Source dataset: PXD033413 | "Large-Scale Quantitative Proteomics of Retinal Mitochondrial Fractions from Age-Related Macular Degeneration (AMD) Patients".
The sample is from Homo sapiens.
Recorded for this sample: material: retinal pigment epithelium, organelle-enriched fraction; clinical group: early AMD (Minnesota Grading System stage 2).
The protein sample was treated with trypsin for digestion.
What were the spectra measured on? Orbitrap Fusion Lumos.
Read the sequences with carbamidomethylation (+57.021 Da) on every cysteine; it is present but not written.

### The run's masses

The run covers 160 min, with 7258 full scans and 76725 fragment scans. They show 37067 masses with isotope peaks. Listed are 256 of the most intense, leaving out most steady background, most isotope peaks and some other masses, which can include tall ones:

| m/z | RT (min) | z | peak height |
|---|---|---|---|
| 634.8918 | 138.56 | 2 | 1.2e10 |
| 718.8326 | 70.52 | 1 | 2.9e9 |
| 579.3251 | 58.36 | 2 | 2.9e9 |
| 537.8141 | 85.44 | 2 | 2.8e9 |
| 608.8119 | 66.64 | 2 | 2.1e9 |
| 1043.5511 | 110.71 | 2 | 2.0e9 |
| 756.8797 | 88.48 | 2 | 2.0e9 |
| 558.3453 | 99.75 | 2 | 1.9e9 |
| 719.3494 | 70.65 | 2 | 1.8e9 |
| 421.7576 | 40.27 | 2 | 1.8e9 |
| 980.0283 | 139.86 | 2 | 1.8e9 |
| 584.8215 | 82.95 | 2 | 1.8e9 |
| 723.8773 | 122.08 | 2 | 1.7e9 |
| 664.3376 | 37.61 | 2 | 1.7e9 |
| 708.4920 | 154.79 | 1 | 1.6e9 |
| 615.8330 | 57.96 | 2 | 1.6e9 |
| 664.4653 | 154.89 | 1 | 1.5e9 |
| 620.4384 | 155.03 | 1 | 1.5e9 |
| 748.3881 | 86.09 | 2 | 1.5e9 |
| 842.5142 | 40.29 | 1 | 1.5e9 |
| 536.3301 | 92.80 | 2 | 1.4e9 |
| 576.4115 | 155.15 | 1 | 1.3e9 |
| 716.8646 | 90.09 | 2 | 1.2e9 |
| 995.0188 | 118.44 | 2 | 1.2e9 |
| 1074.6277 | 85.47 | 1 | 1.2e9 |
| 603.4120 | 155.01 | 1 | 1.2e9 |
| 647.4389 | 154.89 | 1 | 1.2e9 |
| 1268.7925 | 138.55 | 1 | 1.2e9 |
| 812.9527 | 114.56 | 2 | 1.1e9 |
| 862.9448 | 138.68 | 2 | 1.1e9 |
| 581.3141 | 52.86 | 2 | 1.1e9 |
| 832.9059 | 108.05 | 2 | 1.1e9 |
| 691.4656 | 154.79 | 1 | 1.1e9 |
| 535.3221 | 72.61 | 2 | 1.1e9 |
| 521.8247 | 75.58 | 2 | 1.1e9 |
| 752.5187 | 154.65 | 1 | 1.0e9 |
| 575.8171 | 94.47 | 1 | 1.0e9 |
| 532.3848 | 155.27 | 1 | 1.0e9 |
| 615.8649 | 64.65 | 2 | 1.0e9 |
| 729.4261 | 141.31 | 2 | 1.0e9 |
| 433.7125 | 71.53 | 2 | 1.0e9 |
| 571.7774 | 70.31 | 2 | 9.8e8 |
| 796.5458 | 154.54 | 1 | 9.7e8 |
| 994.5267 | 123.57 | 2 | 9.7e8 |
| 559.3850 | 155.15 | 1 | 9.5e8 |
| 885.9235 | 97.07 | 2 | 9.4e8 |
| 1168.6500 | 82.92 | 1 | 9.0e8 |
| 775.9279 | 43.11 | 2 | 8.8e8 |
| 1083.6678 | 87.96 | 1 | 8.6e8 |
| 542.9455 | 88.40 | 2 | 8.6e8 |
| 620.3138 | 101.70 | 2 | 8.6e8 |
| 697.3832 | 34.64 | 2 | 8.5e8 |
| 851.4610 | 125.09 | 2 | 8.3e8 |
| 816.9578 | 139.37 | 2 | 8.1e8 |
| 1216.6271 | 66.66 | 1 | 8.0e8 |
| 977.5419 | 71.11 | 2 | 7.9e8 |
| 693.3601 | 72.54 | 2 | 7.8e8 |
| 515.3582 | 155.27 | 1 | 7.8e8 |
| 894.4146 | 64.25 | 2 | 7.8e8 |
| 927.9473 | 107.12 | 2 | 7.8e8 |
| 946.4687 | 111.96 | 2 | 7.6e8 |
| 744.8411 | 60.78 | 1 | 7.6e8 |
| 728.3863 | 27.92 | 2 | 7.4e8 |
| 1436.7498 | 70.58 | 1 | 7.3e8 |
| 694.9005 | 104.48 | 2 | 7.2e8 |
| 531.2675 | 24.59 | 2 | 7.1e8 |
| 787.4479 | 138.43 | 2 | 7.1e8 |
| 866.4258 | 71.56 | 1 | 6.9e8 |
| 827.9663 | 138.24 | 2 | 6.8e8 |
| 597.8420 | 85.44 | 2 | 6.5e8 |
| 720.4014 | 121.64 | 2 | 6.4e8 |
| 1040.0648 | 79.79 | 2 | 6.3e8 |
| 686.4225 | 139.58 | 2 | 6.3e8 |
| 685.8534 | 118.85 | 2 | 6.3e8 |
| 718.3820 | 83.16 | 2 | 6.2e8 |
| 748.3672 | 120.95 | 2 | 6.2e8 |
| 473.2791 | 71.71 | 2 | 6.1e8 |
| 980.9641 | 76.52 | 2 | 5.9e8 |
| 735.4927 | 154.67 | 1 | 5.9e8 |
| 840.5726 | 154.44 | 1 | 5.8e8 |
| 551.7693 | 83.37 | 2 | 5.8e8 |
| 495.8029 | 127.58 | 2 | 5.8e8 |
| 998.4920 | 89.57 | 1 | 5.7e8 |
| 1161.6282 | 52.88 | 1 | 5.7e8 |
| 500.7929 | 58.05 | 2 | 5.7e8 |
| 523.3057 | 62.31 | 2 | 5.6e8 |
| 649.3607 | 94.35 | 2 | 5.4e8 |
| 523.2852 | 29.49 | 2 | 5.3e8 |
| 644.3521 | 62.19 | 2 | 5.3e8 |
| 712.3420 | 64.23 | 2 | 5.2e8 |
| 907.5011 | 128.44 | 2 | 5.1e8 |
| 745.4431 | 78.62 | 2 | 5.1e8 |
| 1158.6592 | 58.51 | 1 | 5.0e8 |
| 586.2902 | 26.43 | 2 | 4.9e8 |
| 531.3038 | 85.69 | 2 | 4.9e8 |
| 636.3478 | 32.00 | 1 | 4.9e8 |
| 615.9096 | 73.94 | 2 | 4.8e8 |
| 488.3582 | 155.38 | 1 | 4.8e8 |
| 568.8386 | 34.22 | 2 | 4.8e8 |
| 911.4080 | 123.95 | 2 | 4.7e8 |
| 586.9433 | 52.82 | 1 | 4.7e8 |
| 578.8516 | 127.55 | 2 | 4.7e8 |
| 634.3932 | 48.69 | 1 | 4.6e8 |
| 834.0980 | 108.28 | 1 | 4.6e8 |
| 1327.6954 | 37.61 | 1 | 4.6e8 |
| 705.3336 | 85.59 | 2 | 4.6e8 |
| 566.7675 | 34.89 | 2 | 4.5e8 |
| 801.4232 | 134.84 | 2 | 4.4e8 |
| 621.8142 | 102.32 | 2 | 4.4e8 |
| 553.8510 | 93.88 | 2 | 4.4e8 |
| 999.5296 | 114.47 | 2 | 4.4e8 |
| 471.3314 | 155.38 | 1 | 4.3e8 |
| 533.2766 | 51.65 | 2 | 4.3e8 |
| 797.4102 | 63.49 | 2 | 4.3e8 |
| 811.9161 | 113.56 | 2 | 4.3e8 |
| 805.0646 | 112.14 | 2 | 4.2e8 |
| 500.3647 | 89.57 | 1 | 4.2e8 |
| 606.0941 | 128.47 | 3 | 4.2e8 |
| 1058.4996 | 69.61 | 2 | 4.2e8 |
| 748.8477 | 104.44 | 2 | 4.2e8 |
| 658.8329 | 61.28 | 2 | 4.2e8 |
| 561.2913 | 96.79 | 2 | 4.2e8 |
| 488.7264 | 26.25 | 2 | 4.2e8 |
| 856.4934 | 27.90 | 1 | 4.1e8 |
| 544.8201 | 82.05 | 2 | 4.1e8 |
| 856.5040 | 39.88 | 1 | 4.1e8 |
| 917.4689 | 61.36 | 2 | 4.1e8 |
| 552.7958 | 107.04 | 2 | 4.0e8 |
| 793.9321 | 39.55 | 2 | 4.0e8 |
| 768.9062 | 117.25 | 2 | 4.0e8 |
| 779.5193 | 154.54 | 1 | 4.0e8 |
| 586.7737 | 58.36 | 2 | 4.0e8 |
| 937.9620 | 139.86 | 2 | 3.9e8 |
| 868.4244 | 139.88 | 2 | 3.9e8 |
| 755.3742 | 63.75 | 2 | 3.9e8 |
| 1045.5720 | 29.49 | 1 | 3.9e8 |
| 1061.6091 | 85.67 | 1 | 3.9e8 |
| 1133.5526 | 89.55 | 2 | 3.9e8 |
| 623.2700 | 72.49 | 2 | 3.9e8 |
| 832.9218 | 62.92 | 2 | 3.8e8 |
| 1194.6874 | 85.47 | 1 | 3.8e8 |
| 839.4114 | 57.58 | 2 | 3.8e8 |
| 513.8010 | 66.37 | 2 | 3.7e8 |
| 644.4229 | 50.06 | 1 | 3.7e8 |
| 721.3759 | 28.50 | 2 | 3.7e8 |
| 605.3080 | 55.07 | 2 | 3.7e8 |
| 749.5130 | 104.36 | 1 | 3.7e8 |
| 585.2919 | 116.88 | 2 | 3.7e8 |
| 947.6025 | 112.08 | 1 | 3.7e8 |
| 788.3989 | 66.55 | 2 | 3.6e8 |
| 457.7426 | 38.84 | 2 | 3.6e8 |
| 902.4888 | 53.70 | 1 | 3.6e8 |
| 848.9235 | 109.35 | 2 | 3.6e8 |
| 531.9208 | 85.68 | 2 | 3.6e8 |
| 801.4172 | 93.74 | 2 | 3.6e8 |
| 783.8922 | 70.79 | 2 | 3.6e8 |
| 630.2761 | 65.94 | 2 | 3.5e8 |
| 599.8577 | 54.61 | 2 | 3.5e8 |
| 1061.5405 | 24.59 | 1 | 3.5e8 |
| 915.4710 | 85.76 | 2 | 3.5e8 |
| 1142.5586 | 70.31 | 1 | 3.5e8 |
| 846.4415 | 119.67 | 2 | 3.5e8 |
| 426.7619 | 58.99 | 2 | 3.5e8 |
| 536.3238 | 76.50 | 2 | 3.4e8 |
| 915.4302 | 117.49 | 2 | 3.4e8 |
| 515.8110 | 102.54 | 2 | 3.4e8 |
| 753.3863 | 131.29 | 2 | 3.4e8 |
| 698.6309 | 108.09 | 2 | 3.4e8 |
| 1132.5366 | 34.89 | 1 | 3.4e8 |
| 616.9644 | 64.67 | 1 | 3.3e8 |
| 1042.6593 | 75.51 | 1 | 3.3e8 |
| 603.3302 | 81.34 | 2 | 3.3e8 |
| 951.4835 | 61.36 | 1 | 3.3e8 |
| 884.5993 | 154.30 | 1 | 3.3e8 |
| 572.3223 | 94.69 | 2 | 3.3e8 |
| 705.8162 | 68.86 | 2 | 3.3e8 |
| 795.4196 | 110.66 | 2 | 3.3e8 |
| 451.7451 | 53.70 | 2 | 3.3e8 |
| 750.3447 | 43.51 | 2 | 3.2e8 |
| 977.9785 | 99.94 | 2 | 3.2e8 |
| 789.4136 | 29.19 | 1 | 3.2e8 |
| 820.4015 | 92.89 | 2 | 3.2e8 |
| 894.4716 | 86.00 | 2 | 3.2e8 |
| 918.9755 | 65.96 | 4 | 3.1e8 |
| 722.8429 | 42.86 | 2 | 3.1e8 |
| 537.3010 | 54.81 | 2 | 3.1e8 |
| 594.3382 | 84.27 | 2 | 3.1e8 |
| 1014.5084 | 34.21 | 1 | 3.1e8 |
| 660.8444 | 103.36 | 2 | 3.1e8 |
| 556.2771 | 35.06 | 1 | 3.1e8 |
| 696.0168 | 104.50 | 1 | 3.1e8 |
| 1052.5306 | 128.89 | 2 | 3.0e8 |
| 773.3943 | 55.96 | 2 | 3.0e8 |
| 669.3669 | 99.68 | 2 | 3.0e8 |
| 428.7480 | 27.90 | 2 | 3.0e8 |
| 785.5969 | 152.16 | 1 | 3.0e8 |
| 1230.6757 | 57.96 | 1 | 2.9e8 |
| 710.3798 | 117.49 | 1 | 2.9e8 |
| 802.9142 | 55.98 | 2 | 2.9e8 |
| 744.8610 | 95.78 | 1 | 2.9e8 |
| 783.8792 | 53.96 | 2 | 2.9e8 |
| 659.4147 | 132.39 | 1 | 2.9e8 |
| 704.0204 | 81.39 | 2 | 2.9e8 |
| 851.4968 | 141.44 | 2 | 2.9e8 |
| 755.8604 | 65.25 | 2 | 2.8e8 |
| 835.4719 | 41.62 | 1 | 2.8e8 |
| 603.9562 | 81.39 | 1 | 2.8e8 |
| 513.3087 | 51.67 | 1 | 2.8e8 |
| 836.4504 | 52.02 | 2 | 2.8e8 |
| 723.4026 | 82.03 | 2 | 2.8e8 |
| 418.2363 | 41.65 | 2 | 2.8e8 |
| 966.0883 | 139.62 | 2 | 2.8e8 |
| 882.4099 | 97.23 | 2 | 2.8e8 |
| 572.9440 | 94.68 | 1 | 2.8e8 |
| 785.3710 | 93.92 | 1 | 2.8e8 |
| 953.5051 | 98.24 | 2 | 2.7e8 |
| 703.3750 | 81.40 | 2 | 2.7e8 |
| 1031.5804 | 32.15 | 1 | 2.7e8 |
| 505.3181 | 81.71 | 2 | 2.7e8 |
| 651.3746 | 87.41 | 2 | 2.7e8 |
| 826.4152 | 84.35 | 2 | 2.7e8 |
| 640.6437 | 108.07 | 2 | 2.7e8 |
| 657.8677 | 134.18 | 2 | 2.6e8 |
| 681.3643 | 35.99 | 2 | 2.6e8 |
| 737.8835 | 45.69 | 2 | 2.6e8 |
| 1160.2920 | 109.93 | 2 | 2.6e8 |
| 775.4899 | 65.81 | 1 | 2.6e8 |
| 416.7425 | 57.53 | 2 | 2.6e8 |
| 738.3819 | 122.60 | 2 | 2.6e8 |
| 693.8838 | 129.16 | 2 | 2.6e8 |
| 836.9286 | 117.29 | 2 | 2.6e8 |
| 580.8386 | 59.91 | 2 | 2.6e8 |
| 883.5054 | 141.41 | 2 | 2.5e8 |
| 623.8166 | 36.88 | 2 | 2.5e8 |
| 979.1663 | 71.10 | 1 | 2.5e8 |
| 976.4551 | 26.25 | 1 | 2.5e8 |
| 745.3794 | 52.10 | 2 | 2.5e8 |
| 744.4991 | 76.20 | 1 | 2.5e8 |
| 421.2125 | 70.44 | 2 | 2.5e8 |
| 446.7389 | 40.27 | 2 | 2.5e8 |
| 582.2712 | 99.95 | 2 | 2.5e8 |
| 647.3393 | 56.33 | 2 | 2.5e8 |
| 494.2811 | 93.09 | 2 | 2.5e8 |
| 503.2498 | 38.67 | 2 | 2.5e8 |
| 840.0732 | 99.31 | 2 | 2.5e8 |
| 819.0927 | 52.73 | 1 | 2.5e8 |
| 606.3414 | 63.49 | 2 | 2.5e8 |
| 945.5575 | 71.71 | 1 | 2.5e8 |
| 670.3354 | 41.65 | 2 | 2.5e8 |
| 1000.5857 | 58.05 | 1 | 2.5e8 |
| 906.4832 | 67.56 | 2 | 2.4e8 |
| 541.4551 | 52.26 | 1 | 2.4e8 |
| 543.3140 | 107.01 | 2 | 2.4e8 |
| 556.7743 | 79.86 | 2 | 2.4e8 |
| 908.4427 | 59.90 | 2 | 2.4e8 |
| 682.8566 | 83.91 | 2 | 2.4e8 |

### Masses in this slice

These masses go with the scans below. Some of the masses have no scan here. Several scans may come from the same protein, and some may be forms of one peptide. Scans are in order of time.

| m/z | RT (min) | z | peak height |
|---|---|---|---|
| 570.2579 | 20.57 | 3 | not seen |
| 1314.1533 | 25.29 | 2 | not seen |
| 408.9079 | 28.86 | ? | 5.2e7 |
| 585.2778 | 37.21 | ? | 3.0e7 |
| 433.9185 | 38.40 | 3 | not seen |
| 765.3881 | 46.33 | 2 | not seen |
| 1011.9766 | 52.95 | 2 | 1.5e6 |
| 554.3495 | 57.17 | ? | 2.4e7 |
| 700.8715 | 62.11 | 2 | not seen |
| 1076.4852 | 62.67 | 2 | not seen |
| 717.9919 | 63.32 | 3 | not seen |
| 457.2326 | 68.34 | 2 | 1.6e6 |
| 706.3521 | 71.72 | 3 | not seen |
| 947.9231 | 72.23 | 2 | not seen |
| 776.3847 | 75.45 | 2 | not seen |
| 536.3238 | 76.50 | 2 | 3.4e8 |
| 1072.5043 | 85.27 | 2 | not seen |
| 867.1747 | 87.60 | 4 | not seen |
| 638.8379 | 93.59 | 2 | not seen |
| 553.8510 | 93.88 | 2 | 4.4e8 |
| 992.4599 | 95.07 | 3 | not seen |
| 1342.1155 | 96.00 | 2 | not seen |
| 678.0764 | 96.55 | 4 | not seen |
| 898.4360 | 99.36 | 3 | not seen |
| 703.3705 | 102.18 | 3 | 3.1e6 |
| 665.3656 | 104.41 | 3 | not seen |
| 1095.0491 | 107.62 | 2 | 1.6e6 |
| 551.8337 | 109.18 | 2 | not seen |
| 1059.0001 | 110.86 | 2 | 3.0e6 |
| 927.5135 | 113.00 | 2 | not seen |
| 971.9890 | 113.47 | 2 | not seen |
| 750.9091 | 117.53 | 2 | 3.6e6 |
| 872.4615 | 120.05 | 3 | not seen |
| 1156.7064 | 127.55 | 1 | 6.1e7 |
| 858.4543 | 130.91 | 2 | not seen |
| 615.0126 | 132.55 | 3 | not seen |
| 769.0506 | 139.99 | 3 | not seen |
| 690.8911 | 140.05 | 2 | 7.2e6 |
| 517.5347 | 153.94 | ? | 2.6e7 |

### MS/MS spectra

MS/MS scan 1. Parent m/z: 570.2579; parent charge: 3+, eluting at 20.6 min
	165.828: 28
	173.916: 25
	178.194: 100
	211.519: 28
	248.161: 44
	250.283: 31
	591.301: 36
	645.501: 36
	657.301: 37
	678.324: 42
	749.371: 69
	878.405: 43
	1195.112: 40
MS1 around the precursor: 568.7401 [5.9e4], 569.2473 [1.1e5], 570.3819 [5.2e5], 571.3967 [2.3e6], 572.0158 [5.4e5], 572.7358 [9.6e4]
Peak labels:
749.371 y_7
248.161 y_2
878.405 y_8
678.324 y_6
657.301 b_5
591.301 y_5
Putative peptide: QREENSSEASDVETK [90%]

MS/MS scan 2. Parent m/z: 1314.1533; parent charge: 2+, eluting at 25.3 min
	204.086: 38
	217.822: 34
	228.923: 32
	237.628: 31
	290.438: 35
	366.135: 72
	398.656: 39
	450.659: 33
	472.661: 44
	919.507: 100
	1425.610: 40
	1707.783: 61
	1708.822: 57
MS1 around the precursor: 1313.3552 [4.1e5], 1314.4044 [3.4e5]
Peak labels: no ion series assigned
Putative peptide: no confident match

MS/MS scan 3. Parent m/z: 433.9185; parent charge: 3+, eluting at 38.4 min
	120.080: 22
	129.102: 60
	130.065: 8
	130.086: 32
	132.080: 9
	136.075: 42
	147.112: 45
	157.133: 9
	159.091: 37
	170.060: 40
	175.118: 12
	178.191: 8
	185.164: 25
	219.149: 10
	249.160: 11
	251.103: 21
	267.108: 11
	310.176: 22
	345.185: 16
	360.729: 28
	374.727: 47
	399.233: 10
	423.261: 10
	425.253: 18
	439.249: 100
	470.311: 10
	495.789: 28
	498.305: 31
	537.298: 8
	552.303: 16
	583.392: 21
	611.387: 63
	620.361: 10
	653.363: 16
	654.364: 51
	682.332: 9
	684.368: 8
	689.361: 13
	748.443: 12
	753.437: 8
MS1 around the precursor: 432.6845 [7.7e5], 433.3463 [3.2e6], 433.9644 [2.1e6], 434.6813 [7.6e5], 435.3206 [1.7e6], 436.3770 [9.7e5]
Peak labels:
439.249 b_7^2
611.387 b_5
129.102 y_1-18
374.727 b_6^2
147.112 y_1
136.075 imm Y
130.086 y_1-17
498.305 b_4
495.789 b_8^2
310.176 y_2
583.392 a_5
552.303 y_4
345.185 y_5^2
689.361 y_5
748.443 b_6
267.108 int(HE)
470.311 a_4
399.233 b_3
423.261 y_3
Putative peptide: LREVLHELYK [99%]

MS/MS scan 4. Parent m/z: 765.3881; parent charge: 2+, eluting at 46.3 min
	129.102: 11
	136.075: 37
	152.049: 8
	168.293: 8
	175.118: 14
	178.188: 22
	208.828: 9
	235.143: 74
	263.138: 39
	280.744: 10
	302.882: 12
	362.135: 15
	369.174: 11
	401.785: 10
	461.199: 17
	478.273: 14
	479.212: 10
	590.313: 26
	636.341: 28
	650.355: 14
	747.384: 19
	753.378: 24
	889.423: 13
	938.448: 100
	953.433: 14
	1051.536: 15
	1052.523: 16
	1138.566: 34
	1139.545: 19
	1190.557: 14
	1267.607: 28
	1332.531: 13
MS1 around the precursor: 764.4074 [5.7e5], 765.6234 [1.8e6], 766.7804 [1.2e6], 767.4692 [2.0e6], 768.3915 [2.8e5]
Peak labels: no ion series assigned
Putative peptide: no peptide assigned

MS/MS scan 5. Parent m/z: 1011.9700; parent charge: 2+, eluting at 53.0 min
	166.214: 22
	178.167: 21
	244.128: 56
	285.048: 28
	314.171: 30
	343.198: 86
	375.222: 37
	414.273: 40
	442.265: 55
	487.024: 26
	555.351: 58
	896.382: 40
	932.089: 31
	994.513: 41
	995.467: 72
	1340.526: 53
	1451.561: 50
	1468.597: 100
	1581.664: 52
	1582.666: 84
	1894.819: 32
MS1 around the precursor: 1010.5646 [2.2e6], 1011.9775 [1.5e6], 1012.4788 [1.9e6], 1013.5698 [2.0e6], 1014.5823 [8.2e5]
Peak labels:
1468.597 y_12
343.198 b_3
1582.666 y_13+i
995.467 y_8
555.351 b_5
244.128 b_2
442.265 b_4
1340.526 y_11
1581.664 y_13
1451.561 y_12-17
896.382 y_7
375.222 y_3
1894.819 y_16
314.171 int(DVV)
Putative peptide: KDVVIQDDDVECTMVEK [99%]

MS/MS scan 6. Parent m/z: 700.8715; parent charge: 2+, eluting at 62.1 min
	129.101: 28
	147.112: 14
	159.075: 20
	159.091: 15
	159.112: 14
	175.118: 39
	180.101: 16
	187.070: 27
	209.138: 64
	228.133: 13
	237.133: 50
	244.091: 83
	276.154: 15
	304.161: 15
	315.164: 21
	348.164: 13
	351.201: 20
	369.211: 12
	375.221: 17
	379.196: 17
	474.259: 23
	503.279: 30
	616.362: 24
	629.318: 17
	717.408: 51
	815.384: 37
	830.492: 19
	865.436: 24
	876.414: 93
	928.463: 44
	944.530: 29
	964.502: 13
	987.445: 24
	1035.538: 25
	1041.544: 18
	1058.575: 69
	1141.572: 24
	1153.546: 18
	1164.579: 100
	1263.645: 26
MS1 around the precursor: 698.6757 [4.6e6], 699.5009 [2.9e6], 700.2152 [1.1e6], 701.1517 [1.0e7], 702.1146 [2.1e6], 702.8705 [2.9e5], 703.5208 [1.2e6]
Peak labels:
244.091 b_3
1058.575 y_9
717.408 y_6
503.279 y_4
944.530 y_8
129.101 y_1-18
187.070 b_2
616.362 y_5
159.075 a_2
830.492 y_7
1041.544 y_9-17
375.221 y_3
276.154 y_2
147.112 y_1
228.133 int(AGV)
Putative peptide: DAGVNNLTIQVEK [99%]
Apparently also in the isolation window: HVEAVYIDIADR [z=2] - y_1 175.118, b_2 237.133, y_7 865.436, y_8 964.502, y_9 1035.538, y_10 1164.579, y_11 1263.645

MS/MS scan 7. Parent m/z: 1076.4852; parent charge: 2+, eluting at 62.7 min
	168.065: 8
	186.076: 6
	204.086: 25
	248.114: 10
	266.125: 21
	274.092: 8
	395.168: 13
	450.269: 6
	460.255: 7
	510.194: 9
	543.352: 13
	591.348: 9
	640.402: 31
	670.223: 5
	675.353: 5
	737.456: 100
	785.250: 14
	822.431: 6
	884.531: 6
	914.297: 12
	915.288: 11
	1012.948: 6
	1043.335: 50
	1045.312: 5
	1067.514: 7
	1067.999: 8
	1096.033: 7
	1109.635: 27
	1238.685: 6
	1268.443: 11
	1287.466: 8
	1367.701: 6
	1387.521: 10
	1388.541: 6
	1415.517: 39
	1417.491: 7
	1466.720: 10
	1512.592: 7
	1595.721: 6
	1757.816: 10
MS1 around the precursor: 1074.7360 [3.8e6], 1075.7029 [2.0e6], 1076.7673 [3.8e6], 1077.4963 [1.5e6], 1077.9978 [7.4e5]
Peak labels:
737.456 y_7
1043.335 b_9
1415.517 b_12
640.402 y_6
1109.635 y_10
266.125 b_3
785.250 b_7
395.168 b_4
543.352 y_5
914.297 b_8
1268.443 b_11
1757.816 y_15
248.114 b_3-18
1387.521 a_12
591.348 int(PPPSVI)
510.194 b_5
1512.592 b_13
1238.685 y_11
1367.701 y_12
884.531 y_8
675.353 y_12-18^2
670.223 b_6
Putative peptide: GAHEDCDEEPQFPPPSVIK [99%]

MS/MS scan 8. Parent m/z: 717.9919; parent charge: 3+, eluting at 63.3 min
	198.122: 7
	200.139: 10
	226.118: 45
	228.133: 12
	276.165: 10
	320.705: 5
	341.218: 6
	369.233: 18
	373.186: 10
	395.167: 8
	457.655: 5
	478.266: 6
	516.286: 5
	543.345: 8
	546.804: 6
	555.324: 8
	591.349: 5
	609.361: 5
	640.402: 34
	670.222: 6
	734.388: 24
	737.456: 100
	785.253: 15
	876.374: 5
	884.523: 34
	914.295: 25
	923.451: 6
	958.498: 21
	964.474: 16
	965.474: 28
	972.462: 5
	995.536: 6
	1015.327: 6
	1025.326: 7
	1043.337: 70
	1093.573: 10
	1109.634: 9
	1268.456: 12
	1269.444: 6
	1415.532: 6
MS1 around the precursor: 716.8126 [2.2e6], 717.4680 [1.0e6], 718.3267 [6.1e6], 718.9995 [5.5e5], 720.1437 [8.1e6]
Same neutral mass as scan 7, in a different charge state. Recurring here: scan 7's b_9, b_11, b_12, y_5, y_6, y_7, y_8 and y_10.
Peak labels:
737.456 y_7
1043.337 b_9
226.118 int(PQ)
884.523 y_8
640.402 y_6
914.295 b_8
369.233 y_7^2
785.253 b_7
1268.456 b_11
373.186 int(PQF)
1109.634 y_10
555.324 y_10^2
395.167 b_4
543.345 y_5
198.122 int(PQ-28)
1025.326 b_9-18
546.804 y_10-17^2
670.222 b_6
478.266 int(PPPSV)
1415.532 b_12
457.655 b_8^2
591.349 int(PPPSVI)
320.705 y_6^2
Putative peptide: GAHEDCDEEPQFPPPSVIK [99%]

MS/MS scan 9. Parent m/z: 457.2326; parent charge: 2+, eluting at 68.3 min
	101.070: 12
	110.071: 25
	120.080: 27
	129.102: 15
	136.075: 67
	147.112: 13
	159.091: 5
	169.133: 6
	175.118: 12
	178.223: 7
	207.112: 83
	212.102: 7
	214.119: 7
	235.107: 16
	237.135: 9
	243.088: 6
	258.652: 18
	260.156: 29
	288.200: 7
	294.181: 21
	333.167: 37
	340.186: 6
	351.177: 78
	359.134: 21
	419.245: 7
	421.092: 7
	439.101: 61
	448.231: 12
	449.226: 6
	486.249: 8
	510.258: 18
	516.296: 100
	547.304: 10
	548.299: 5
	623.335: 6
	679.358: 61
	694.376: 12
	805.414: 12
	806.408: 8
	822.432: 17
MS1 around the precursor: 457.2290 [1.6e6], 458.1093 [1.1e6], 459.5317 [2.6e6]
Peak labels:
516.296 y_4
207.112 a_2
136.075 imm Y
679.358 y_5
120.080 imm F
258.652 y_4^2
235.107 b_2
175.118 y_1
448.231 parent-18^2
288.200 y_2
419.245 y_3
340.186 y_5^2
Putative peptide: SFYPMLR [98%]
Apparently also in the isolation window: HVNPVQALSEFK [z=3] - y_1 147.112, b_2 237.135, y_2 294.181, b_3 351.177, y_4 510.258, y_5 623.335, y_6 694.376, y_7 822.432

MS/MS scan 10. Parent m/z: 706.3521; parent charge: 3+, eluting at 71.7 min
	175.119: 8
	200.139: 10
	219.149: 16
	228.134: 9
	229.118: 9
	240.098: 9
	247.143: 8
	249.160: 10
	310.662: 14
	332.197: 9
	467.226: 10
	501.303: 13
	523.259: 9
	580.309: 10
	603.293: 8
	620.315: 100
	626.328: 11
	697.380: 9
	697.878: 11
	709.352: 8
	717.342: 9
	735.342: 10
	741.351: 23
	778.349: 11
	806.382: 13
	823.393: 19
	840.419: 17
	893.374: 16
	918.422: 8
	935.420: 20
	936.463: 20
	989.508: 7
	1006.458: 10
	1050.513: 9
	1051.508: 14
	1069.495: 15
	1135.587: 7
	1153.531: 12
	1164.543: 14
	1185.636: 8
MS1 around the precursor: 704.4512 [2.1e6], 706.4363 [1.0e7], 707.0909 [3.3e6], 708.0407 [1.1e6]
Peak labels:
741.351 y_7
823.393 y_8-17
840.419 y_8
219.149 a_2
1164.543 b_10
626.328 y_6
247.143 b_2
Putative peptide: VFFVHEGYQGLVDGGDHIK [90%]

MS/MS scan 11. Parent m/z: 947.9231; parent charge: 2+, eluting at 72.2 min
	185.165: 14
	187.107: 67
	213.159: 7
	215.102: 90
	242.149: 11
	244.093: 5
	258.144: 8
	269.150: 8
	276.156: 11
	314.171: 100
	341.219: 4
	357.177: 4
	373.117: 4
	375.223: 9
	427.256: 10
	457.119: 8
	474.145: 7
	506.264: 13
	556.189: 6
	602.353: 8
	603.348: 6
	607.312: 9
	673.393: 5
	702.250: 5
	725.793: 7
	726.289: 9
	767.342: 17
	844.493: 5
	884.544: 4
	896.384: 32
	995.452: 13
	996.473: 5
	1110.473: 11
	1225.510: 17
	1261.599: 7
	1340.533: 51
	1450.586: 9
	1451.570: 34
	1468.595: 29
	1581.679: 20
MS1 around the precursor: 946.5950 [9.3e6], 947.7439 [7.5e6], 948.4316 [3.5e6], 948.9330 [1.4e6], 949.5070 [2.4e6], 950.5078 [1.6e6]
Against scan 5, this peptide measures about 128.09 Da lighter. The peaks in common include that scan's y_3, y_7, y_8, y_11, y_12 and y_13. Moved by the same mass: that scan's b_3 to 215.102 (b_2 here), b_4 to 314.171 (b_3 here), b_5 to 427.256 (b_4 here).
Peak labels:
314.171 b_3
215.102 b_2
187.107 a_2
1340.533 y_11
1451.570 y_12-17
896.384 y_7
1468.595 y_12
1581.679 y_13
1225.510 y_10
767.342 y_6
185.165 int(VI-28)
506.264 y_4
995.452 y_8
276.156 y_2
1110.473 y_9
242.149 int(IQ)
427.256 b_4
375.223 y_3
1450.586 y_12-18
726.289 y_12-17^2
607.312 y_5
258.144 y_2-18
474.145 int(QDDD)
725.793 y_12-18^2
213.159 int(VI)
244.093 int(QD)
357.177 int(IQD)
341.219 int(VIQ)
Putative peptide: DVVIQDDDVECTMVEK [99%]

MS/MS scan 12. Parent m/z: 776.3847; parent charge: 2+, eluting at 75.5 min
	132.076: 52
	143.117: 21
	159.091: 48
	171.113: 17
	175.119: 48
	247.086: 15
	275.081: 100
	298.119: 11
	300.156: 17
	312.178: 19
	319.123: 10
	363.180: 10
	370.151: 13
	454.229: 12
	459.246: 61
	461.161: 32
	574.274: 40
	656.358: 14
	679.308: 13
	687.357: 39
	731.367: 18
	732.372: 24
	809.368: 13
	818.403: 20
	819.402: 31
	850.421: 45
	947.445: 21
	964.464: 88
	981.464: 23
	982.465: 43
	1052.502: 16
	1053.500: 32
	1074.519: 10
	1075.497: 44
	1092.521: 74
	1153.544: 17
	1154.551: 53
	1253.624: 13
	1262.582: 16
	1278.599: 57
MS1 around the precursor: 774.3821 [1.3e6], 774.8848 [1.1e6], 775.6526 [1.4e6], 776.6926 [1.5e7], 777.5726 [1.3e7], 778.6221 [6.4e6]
Peak labels:
175.119 y_1
981.464 y_9
143.117 a_2
818.403 y_8
731.367 y_7
300.156 b_3
1153.544 y_11
171.113 b_2
1052.502 y_10
Putative peptide: GLEVTAYSPLGSSDR [99%]
Apparently also in the isolation window: NCWQNYLDFHR [z=2] - b_2 275.081, y_2 312.178, y_3 459.246, b_3 461.161, y_4 574.274, y_5 687.357, y_6 850.421, y_7 964.464, y_8 1092.521, y_9 1278.599

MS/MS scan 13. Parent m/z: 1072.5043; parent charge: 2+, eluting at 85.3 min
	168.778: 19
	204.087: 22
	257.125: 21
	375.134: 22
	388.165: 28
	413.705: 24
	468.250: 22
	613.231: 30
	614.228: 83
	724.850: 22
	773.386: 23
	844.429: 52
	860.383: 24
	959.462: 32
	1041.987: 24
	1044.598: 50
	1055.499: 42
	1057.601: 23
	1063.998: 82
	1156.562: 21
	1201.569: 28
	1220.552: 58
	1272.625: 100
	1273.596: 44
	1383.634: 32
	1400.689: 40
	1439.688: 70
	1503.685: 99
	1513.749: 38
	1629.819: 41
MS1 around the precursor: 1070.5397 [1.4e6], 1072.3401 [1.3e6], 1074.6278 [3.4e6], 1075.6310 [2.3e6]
Peak labels:
1272.625 y_11
614.228 b_5-17
1063.998 parent-17^2
844.429 y_7
1055.499 y_9-17
1400.689 y_12
1513.749 y_13
1383.634 y_12-17
959.462 y_8
613.231 b_5-18
388.165 b_3
1201.569 y_10
860.383 b_15-18^2
773.386 y_6
375.134 int(MQD)
257.125 b_2
Putative peptide: QQMQDIQAEIDAHNDIFK [99%]

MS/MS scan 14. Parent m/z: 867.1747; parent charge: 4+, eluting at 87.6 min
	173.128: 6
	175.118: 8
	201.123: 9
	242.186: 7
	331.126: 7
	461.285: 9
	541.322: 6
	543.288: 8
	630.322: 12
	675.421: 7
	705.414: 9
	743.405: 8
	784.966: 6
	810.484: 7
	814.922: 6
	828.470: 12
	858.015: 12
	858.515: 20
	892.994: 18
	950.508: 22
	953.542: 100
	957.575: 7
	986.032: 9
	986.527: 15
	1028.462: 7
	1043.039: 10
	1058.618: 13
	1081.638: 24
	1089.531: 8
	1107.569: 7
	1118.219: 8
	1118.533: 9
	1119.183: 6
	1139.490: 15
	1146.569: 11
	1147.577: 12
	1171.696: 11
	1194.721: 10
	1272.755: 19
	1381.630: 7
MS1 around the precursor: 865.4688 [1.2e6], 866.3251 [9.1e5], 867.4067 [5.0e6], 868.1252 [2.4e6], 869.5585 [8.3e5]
Peak labels:
953.542 y_9
1081.638 y_10
950.508 y_18^2
892.994 y_17^2
986.527 y_19^2+i
1139.490 b_10
828.470 y_16^2
630.322 y_6
1194.721 y_11
1043.039 y_20^2
986.032 y_19^2
201.123 b_2
543.288 y_5
743.405 y_7
1118.219 y_31^3
175.118 y_1
1107.569 y_21^2
331.126 int(SEN)
242.186 int(LK)
541.322 y_10^2
173.128 a_2
Putative peptide: ISENYSDKSDIENADESSSSILKPLISPAAER [99%]
Apparently also in the isolation window: LPLHTLTSSTPVVLVR [z=2] - b_4 461.285, b_6 675.421, y_9 957.575, y_10 1058.618, y_12 1272.755

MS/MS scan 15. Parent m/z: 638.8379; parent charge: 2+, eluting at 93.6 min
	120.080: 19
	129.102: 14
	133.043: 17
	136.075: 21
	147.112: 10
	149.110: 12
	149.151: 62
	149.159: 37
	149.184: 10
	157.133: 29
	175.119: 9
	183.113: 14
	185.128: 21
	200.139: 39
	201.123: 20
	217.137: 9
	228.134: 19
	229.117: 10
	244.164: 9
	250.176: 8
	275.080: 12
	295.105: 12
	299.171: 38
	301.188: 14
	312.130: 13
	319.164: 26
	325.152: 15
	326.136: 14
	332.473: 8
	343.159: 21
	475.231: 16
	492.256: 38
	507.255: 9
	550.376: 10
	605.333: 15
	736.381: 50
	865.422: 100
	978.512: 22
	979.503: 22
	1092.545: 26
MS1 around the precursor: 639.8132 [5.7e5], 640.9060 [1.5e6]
Peak labels:
865.422 y_7
736.381 y_6
200.139 int(LN-28)
299.171 b_3
492.256 y_4
157.133 a_2
1092.545 y_9
978.512 y_8
185.128 b_2
136.075 imm Y
228.134 int(LN)
475.231 y_4-17
175.119 y_1
Putative peptide: ALNIEMLPGYR [99%]

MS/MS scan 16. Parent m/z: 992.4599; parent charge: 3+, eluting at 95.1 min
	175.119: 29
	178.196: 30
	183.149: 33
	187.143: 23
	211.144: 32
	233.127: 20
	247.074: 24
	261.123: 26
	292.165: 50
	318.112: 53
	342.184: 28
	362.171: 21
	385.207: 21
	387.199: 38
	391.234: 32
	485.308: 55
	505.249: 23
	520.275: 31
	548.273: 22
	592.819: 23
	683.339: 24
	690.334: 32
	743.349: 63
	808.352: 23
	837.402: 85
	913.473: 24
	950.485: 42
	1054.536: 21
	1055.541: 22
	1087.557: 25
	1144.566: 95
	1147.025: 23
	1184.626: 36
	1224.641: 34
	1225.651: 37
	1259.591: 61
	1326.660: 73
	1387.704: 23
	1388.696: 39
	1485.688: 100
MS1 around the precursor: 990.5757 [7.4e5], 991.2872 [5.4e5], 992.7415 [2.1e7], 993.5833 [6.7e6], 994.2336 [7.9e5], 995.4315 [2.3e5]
Peak labels:
1485.688 y_12
1144.566 y_9
837.402 y_6
743.349 y_12^2
1259.591 y_10
292.165 b_2
950.485 y_7
183.149 int(PI-28)
391.234 b_3
211.144 int(PI)
690.334 y_5
520.275 b_4
175.119 y_1
342.184 int(PIM)
261.123 int(YP)
683.339 b_5
505.249 int(YPIM)
1147.025 y_19^2
233.127 int(YP-28)
Putative peptide: YKVEYPIMYSTDPEN(deam)GHIFNCIQR [98%]

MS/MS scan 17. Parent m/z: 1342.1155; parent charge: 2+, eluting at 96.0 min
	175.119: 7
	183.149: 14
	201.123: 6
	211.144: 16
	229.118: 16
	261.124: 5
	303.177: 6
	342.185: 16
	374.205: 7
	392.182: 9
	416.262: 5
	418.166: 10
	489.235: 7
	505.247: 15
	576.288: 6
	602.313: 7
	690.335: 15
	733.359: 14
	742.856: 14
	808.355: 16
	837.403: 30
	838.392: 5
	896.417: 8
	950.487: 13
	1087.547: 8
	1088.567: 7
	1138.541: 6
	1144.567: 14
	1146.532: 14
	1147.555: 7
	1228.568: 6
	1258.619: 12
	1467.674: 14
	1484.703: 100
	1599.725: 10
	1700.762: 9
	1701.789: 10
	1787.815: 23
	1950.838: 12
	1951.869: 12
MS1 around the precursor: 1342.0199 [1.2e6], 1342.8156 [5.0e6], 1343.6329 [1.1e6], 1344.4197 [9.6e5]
Compared with scan 16, this peptide measures about 292.14 Da lighter. Recurring here: scan 16's y_1, y_5, y_6, y_7 and y_9.
Peak labels:
1484.703 y_12
837.403 y_6
1787.815 y_15
342.185 int(PIM)
211.144 int(PI)
229.118 b_2
505.247 int(YPIM)
690.335 y_5
742.856 y_12^2
1146.532 y_19^2
1144.567 y_9
183.149 int(PI-28)
733.359 b_6
1467.674 y_12-17
950.487 y_7
1258.619 y_10
1599.725 y_13
392.182 b_3
1700.762 y_14
1087.547 y_8
896.417 b_7
374.205 int(YPI)
602.313 b_5
489.235 b_4
175.119 y_1
303.177 y_2
201.123 a_2
576.288 y_4
261.124 int(YP)
416.262 y_3
Putative peptide: VEYPIMYSTDPENGHIFNCIQR [99%]

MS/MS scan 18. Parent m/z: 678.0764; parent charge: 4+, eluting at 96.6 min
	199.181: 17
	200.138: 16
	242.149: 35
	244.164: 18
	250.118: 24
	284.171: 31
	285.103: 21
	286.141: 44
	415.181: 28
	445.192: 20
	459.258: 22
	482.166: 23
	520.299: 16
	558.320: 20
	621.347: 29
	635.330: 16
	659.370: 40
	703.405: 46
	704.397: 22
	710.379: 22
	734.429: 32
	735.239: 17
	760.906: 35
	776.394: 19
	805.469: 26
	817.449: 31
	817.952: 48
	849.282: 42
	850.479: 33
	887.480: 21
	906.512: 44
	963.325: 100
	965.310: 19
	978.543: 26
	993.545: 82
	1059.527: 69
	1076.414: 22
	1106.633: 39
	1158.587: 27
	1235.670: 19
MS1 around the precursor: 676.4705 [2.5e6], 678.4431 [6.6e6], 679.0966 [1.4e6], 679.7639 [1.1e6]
Peak labels:
963.325 b_8
993.545 y_9
817.952 y_15^2+i
906.512 y_8
286.141 int(LDG)
849.282 b_7
1106.633 y_10
760.906 y_14^2
734.429 y_6
284.171 y_2
817.449 y_15^2
621.347 y_5
415.181 int(DGLE)
805.469 y_7
482.166 b_8^2
1076.414 b_9
285.103 b_2
1235.670 y_11
735.239 b_6
520.299 y_4
Putative peptide: M(ox)HDYDGNNLLDGLELSTAITHVHK [99%]

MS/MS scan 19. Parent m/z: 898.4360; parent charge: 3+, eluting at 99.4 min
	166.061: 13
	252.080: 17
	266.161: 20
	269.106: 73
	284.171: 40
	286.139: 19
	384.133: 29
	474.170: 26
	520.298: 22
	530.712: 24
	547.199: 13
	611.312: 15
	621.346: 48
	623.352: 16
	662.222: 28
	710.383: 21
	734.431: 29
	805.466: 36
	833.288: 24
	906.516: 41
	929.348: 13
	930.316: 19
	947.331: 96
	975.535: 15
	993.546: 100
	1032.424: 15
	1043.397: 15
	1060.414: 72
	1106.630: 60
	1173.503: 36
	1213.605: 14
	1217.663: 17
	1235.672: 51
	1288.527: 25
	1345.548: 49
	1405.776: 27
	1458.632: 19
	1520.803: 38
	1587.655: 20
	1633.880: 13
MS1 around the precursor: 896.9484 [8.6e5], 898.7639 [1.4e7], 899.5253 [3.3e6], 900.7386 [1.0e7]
Compared with scan 18, the neutral mass is about 15.99 Da lighter. Shared peaks include scan 18's y_4, y_5, y_6, y_7, y_8, y_9, y_10 and y_11. Shifted by that mass, divided by the ion's charge: scan 18's b_2 to 269.106, b_7 to 833.288, b_8 to 947.331, b_8^2 to 474.170, b_9 to 1060.414.
Peak labels:
993.546 y_9
947.331 b_8
269.106 b_2
1060.414 b_9
1106.630 y_10
1235.672 y_11
1345.548 b_12
621.346 y_5
906.516 y_8
284.171 y_2
1520.803 y_14
805.466 y_7
1173.503 b_10
734.431 y_6
384.133 b_3
662.222 b_5
1405.776 y_13
474.170 b_8^2
1288.527 b_11
833.288 b_7
530.712 b_9^2
520.298 y_4
266.161 y_2-18
1458.632 b_13
286.139 int(LDG)
1217.663 y_11-18
1043.397 b_9-17
975.535 y_9-18
1032.424 a_9
547.199 b_4
1633.880 y_15
Putative peptide: MHDYDGNNLLDGLELSTAITHVHK [99%]

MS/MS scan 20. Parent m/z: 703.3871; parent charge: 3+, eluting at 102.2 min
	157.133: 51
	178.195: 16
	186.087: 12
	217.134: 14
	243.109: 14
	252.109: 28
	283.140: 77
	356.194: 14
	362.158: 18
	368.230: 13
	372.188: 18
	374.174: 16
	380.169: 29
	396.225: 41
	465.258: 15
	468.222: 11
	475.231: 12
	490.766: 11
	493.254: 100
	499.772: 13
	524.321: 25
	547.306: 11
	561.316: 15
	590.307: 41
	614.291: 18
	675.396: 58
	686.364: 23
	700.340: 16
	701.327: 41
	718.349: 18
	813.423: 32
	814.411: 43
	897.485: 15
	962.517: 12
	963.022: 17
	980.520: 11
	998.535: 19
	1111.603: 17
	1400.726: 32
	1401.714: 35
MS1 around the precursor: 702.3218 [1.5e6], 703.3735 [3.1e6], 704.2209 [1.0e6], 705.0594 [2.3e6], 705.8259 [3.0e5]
Peak labels:
157.133 a_2
813.423 y_8
1400.726 y_13
614.291 y_6-17
372.188 y_4-17
963.022 y_18^2+i
700.340 y_7
962.517 y_18^2
Putative peptide: ALPGQLKPFETLLS(-h2o)QNQGGK [25%]; alternatively ALPGQLKPFET(-h2o)LLSQNQGGK [5%]

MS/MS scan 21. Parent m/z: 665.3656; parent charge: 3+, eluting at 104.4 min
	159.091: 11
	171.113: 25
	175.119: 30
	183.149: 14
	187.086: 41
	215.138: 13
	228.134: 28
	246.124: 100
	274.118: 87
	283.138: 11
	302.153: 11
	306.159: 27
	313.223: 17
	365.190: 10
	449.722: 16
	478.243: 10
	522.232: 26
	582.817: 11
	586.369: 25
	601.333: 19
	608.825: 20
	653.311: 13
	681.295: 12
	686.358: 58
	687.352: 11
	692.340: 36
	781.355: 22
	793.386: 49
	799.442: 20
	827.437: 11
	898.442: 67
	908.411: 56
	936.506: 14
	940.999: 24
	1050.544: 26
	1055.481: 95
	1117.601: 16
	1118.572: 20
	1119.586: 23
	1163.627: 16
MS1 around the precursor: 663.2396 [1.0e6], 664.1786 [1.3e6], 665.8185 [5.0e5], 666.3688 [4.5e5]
Peak labels:
686.358 y_8
175.119 y_1
228.134 b_3
1050.544 y_11
171.113 b_2
940.999 y_19^2
799.442 y_9
1163.627 y_12
936.506 y_10
283.138 int(GGAP)
827.437 y_16^2
365.190 int(LNH)
Putative peptide: LGGLDYLVLNHIGGAPAGTR [99%]

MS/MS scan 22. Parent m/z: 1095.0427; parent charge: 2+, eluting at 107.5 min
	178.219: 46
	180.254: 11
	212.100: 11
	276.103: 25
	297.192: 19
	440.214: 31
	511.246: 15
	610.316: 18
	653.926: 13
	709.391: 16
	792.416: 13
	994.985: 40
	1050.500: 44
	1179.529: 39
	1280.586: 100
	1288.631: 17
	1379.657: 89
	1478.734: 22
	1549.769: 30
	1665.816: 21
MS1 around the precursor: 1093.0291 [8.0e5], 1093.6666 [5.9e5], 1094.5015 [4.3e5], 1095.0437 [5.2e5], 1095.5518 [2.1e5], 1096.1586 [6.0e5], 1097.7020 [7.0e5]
Peak labels:
1280.586 y_12
1379.657 y_13
1050.500 y_10
994.985 y_20^2
1179.529 y_11
440.214 int(PGGLD)
1549.769 y_15
1478.734 y_14
792.416 b_9-18
Putative peptide: SLPGGLDAVVTEGGENFSVGQR [90%]

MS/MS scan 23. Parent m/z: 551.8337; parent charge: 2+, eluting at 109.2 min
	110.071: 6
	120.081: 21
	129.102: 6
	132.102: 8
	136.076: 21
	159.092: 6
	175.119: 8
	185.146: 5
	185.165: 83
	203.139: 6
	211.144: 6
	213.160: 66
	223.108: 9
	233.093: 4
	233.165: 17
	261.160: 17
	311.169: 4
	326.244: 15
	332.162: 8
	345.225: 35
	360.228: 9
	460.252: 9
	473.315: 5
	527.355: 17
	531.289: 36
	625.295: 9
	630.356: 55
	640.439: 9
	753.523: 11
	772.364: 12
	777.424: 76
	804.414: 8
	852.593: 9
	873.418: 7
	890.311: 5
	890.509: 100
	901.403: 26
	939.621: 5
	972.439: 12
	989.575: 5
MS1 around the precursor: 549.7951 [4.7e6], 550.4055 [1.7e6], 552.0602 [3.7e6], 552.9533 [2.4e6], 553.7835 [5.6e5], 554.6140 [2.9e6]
Peak labels:
890.509 y_8
185.165 a_2
777.424 y_7
213.160 b_2
630.356 y_6
531.289 y_5
345.225 y_3
120.081 imm F
261.160 int(LF)
233.165 int(LF-28)
326.244 b_3
460.252 y_4
360.228 int(VLF)
175.119 y_1
473.315 b_4
989.575 y_9
Putative peptide: LVLFVADGLR [99%]

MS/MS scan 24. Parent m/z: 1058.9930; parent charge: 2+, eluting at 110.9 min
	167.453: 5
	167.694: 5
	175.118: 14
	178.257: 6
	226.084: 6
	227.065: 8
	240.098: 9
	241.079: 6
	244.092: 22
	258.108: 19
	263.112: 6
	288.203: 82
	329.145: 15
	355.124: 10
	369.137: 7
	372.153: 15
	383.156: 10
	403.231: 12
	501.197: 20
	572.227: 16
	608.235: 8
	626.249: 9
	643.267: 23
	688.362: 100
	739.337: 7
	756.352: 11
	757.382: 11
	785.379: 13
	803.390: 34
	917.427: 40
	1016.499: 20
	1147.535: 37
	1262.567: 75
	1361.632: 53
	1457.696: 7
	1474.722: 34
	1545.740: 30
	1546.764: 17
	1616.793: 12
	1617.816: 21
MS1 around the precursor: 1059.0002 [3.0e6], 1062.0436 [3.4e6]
Peak labels:
688.362 y_6
288.203 y_2
1262.567 y_11
1361.632 y_12
917.427 y_8
1147.535 y_10
1474.722 y_13
803.390 y_7
1545.740 y_14
643.267 b_6
244.092 b_2
1016.499 y_9
501.197 b_4
258.108 int(QE)
572.227 b_5
372.153 b_3
329.145 int(QEA)
175.118 y_1
785.379 y_7-18
403.231 y_3
1616.793 y_15
756.352 b_7
355.124 b_3-17
240.098 int(QE-18)
626.249 b_6-17
227.065 b_2-17
1457.696 y_13-17
226.084 b_2-18
Putative peptide: DQQEAALVDMVNDGVEDLR [99%]

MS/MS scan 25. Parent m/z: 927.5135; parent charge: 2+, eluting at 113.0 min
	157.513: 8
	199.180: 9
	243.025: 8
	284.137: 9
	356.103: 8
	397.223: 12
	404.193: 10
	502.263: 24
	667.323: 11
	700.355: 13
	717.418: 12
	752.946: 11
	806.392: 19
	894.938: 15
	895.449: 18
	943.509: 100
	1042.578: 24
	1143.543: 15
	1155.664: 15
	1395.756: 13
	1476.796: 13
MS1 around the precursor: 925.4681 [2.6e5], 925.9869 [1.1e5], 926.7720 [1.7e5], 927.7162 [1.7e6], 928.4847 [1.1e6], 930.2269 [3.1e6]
Peak labels:
943.509 y_8
1042.578 y_9
1155.664 y_10
1395.756 y_12-17
717.418 y_6
199.180 a_2
Putative peptide: LLSQQELVPELENTIK [90%]

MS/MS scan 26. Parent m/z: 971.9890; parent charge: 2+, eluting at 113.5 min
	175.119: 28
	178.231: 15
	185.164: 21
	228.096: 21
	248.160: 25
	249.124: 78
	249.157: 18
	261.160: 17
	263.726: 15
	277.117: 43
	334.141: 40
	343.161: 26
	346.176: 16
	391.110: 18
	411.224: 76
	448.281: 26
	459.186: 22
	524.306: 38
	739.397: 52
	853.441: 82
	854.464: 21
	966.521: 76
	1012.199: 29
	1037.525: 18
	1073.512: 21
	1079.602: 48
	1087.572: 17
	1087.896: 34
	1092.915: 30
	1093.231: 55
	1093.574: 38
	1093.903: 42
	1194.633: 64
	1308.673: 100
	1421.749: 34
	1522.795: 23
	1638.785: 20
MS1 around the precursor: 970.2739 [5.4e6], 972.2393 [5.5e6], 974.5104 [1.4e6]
Peak labels:
1308.673 y_11
853.441 y_7
249.124 a_2
966.521 y_8
411.224 y_3
1194.633 y_10
739.397 y_6
1079.602 y_9
277.117 b_2
334.141 b_3
524.306 y_4
1421.749 y_12
343.161 int(LND)
248.160 y_2
1522.795 y_13
1073.512 b_10-17
Putative peptide: FEGSTLNDLLNSQIYTK [99%]

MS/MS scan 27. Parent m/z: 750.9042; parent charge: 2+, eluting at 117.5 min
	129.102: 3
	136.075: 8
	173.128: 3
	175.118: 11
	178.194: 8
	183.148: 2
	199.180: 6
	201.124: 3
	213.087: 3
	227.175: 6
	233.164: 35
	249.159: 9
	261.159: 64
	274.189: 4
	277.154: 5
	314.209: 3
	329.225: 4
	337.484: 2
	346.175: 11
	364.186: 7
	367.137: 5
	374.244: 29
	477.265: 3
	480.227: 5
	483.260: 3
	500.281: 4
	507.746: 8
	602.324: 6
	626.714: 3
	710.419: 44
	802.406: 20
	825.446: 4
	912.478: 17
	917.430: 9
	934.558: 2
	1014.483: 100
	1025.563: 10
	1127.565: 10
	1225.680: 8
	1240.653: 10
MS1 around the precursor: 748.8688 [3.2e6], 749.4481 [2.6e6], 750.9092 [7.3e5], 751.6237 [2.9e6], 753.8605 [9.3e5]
Peak labels:
1014.483 y_9
261.159 b_2
233.164 a_2
374.244 b_3
802.406 y_7
175.118 y_1
1240.653 y_11
1127.565 y_10
917.430 y_8
507.746 y_9^2
227.175 int(LL)
602.324 y_5
199.180 int(LL-28)
213.087 int(PD)
Putative peptide: FLLLPDAEAQLDR [99%]
Apparently also in the isolation window: LYSLLSDPIPEVR [z=2] - y_2 274.189, b_2 277.154, b_3 364.186, y_4 500.281, y_6 710.419, y_7 825.446, y_8 912.478, y_9 1025.563, y_11 1225.680

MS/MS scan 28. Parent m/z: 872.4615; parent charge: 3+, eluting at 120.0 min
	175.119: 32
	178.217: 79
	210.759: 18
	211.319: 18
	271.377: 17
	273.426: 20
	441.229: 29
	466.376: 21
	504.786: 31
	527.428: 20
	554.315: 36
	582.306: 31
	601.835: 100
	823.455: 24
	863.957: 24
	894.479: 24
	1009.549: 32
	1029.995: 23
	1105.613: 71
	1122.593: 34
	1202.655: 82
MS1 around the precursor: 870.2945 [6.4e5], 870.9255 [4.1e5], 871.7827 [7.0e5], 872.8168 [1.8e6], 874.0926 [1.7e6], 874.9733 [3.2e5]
Peak labels:
601.835 y_12^2
1202.655 y_12
1105.613 y_11
554.315 a_5
1122.593 b_10
175.119 y_1
504.786 y_10^2
582.306 b_5
894.479 b_8
863.957 b_16-18^2
823.455 b_7
Putative peptide: MLSHLLQALDYGAPPHGGIALGLDR [90%]

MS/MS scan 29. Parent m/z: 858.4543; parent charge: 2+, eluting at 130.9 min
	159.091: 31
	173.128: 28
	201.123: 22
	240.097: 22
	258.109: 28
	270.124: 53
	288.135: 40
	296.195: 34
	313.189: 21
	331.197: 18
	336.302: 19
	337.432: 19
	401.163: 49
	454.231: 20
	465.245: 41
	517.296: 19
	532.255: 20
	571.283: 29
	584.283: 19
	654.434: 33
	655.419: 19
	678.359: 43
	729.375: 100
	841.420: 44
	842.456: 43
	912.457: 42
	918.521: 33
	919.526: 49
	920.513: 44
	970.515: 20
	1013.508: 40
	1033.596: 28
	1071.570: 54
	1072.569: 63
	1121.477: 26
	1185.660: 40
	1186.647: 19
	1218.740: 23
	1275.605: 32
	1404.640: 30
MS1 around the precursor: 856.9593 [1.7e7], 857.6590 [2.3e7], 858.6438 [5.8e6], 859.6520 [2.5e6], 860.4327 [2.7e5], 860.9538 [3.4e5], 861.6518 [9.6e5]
Peak labels:
729.375 y_6
1072.569 y_9+i
1071.570 y_9
270.124 b_2-18
401.163 b_3-18
842.456 y_7
288.135 b_2
159.091 imm W
970.515 y_8
532.255 b_4
454.231 int(QLPD)
517.296 y_4
Putative peptide: WTMLITQLPDIQEK [99%]
Apparently also in the isolation window: LSIEDFTAYGGVFGNK [z=2] - b_2 201.123, y_4 465.245, y_7 678.359, y_8 841.420, y_9 912.457, y_10 1013.508, y_13 1404.640

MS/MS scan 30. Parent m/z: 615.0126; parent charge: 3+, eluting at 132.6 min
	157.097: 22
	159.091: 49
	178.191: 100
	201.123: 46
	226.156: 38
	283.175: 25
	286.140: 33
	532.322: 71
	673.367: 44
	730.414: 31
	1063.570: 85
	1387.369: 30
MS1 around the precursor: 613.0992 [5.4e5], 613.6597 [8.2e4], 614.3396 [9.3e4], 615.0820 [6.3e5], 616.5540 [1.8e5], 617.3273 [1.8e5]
Peak labels:
1063.570 y_8
532.322 y_4
159.091 imm W
673.367 y_11^2
226.156 int(PK)
286.140 b_3
283.175 int(GPK)
157.097 b_2
Putative peptide: GVEVLGPKPTFWPLFR [90%]

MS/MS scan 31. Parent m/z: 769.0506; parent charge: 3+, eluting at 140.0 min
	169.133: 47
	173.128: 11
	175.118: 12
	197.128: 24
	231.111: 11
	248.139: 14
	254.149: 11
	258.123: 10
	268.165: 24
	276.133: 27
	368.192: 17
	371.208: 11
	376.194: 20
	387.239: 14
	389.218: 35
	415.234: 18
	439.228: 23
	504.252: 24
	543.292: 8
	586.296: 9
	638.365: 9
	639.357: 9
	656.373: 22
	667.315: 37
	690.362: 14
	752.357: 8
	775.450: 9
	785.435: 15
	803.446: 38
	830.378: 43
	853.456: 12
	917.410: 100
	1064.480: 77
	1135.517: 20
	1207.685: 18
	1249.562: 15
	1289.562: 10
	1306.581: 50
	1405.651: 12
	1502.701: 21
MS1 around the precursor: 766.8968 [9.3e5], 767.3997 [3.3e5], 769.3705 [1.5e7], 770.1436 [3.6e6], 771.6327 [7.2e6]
Peak labels:
917.410 y_7
1064.480 y_8
1306.581 y_11
169.133 int(PV-28)
830.378 y_6
803.446 b_7
667.315 y_5
389.218 b_3
276.133 b_2
268.165 int(PVA)
197.128 int(PV)
504.252 y_4
439.228 int(PVGNA)
656.373 b_6
1502.701 y_13
1135.517 y_9
376.194 y_3
415.234 int(PVAF)
368.192 int(PVGN)
785.435 b_7-18
1249.562 y_10
248.139 a_2
175.118 y_1
1405.651 y_12
254.149 int(PVG)
371.208 b_3-18
258.123 b_2-18
1289.562 y_11-17
586.296 int(PVGNAF)
775.450 a_7
638.365 b_6-18
Putative peptide: QFLPVAFPVGNAFSYYQSNR [99%]

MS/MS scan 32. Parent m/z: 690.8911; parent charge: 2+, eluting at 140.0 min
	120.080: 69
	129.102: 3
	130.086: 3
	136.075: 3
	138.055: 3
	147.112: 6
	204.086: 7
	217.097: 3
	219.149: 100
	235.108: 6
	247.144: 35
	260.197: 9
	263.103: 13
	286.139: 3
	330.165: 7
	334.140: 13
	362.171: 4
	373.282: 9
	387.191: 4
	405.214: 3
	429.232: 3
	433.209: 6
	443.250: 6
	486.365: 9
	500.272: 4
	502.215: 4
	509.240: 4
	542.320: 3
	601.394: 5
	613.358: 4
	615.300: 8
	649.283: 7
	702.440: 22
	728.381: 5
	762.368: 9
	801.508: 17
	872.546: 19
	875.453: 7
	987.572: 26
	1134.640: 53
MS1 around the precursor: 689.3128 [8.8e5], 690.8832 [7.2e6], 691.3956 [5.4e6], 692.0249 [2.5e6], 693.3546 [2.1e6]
Peak labels:
219.149 a_2
120.080 imm F
1134.640 y_10
247.144 b_2
987.572 y_9
702.440 y_6
872.546 y_8
801.508 y_7
334.140 int(FDA)
263.103 int(FD)
486.365 y_4
260.197 y_2
373.282 y_3
330.165 int(TDI)
433.209 int(VFDA)
235.108 int(FD-28)
443.250 int(TDII)
147.112 y_1
601.394 y_5
362.171 int(VFD)
509.240 b_4
429.232 int(VTDI)
129.102 y_1-18
286.139 int(DAV)
130.086 y_1-17
Putative peptide: FVFDAVTDIIIK [99%]

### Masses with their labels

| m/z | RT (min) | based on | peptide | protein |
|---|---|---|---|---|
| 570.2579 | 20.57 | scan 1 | QREENSSEASDVETK | SYNE2 |
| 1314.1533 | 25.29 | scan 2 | unlabelled | - |
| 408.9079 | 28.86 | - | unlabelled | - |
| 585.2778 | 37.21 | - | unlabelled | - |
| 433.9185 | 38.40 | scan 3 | LREVLHELYK | ATP6V1C1 |
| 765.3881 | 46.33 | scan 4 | unlabelled | - |
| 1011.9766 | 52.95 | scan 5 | KDVVIQDDDVECTMVEK | PRKCB (or a close relative) |
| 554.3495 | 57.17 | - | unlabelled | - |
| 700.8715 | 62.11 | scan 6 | DAGVNNLTIQVEK | SLC30A5 |
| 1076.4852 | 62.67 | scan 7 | GAHEDCDEEPQFPPPSVIK | SLC4A5 |
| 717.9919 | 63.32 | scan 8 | GAHEDCDEEPQFPPPSVIK | SLC4A5 |
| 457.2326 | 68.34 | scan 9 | SFYPMLR | SYNE2 |
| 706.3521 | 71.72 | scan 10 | VFFVHEGYQGLVDGGDHIK | PFKM |
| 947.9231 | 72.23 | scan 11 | DVVIQDDDVECTMVEK | PRKCB (or a close relative) |
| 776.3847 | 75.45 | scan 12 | GLEVTAYSPLGSSDR | AKR1A1 |
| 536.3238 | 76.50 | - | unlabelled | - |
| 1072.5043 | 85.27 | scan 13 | QQMQDIQAEIDAHNDIFK | UTRN |
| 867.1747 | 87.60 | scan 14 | ISENYSDKSDIENADESSSSILKPLISPAAER | SLC4A4 |
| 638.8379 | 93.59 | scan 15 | ALNIEMLPGYR | COLGALT2 |
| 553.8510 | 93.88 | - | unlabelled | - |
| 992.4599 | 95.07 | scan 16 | YKVEYPIMYSTDPEN(deam)GHIFNCIQR | MGST3 |
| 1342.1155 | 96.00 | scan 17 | VEYPIMYSTDPENGHIFNCIQR | MGST3 |
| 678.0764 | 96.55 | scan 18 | M(ox)HDYDGNNLLDGLELSTAITHVHK | MCFD2 |
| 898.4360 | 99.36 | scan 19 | MHDYDGNNLLDGLELSTAITHVHK | MCFD2 |
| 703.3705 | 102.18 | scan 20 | ALPGQLKPFETLLS(-h2o)QNQGGK (only a guess) | GSTP1, if the peptide is right |
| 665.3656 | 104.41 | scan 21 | LGGLDYLVLNHIGGAPAGTR | HSD11B1L |
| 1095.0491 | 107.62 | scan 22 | SLPGGLDAVVTEGGENFSVGQR | ABCC9 |
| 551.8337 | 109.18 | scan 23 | LVLFVADGLR | PIGN |
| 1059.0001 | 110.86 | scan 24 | DQQEAALVDMVNDGVEDLR | GSTP1 |
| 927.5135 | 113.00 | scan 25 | LLSQQELVPELENTIK | GCC2 |
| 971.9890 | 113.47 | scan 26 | FEGSTLNDLLNSQIYTK | CUL9 |
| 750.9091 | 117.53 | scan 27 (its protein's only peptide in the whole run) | FLLLPDAEAQLDR | TMEM128 (rests on one peptide) |
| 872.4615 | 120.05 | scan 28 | MLSHLLQALDYGAPPHGGIALGLDR | DARS2 |
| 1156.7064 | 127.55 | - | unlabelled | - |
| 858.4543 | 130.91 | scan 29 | WTMLITQLPDIQEK | SYNE2 |
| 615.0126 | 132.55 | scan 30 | GVEVLGPKPTFWPLFR | CUL9 |
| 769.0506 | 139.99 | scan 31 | QFLPVAFPVGNAFSYYQSNR | ATP13A1 |
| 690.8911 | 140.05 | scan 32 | FVFDAVTDIIIK | GNAT1 (or a close relative) |
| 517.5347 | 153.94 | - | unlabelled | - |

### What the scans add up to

- Scans 1, 9 and 29: 3 peptides of Nesprin-2 (SYNE2, Q8WXH0). These scans cover residues 3215-3229, 5037-5050 and 6871-6877 of its 6885 residues.
- Scans 5 and 11: 2 peptides of Protein kinase C beta type (PRKCB, P05771). These scans cover residues 375-391 of its 671 residues. Each could also come from a close relative.
- Scans 16 and 17: 2 peptides of Glutathione S-transferase 3, mitochondrial (MGST3, O14880). These scans cover residues 36-59 of its 152 residues.
- Scans 26 and 30: 2 peptides of Cullin-9 (CUL9, Q8IWT3). These scans cover residues 555-571 and 1292-1307 of its 2517 residues.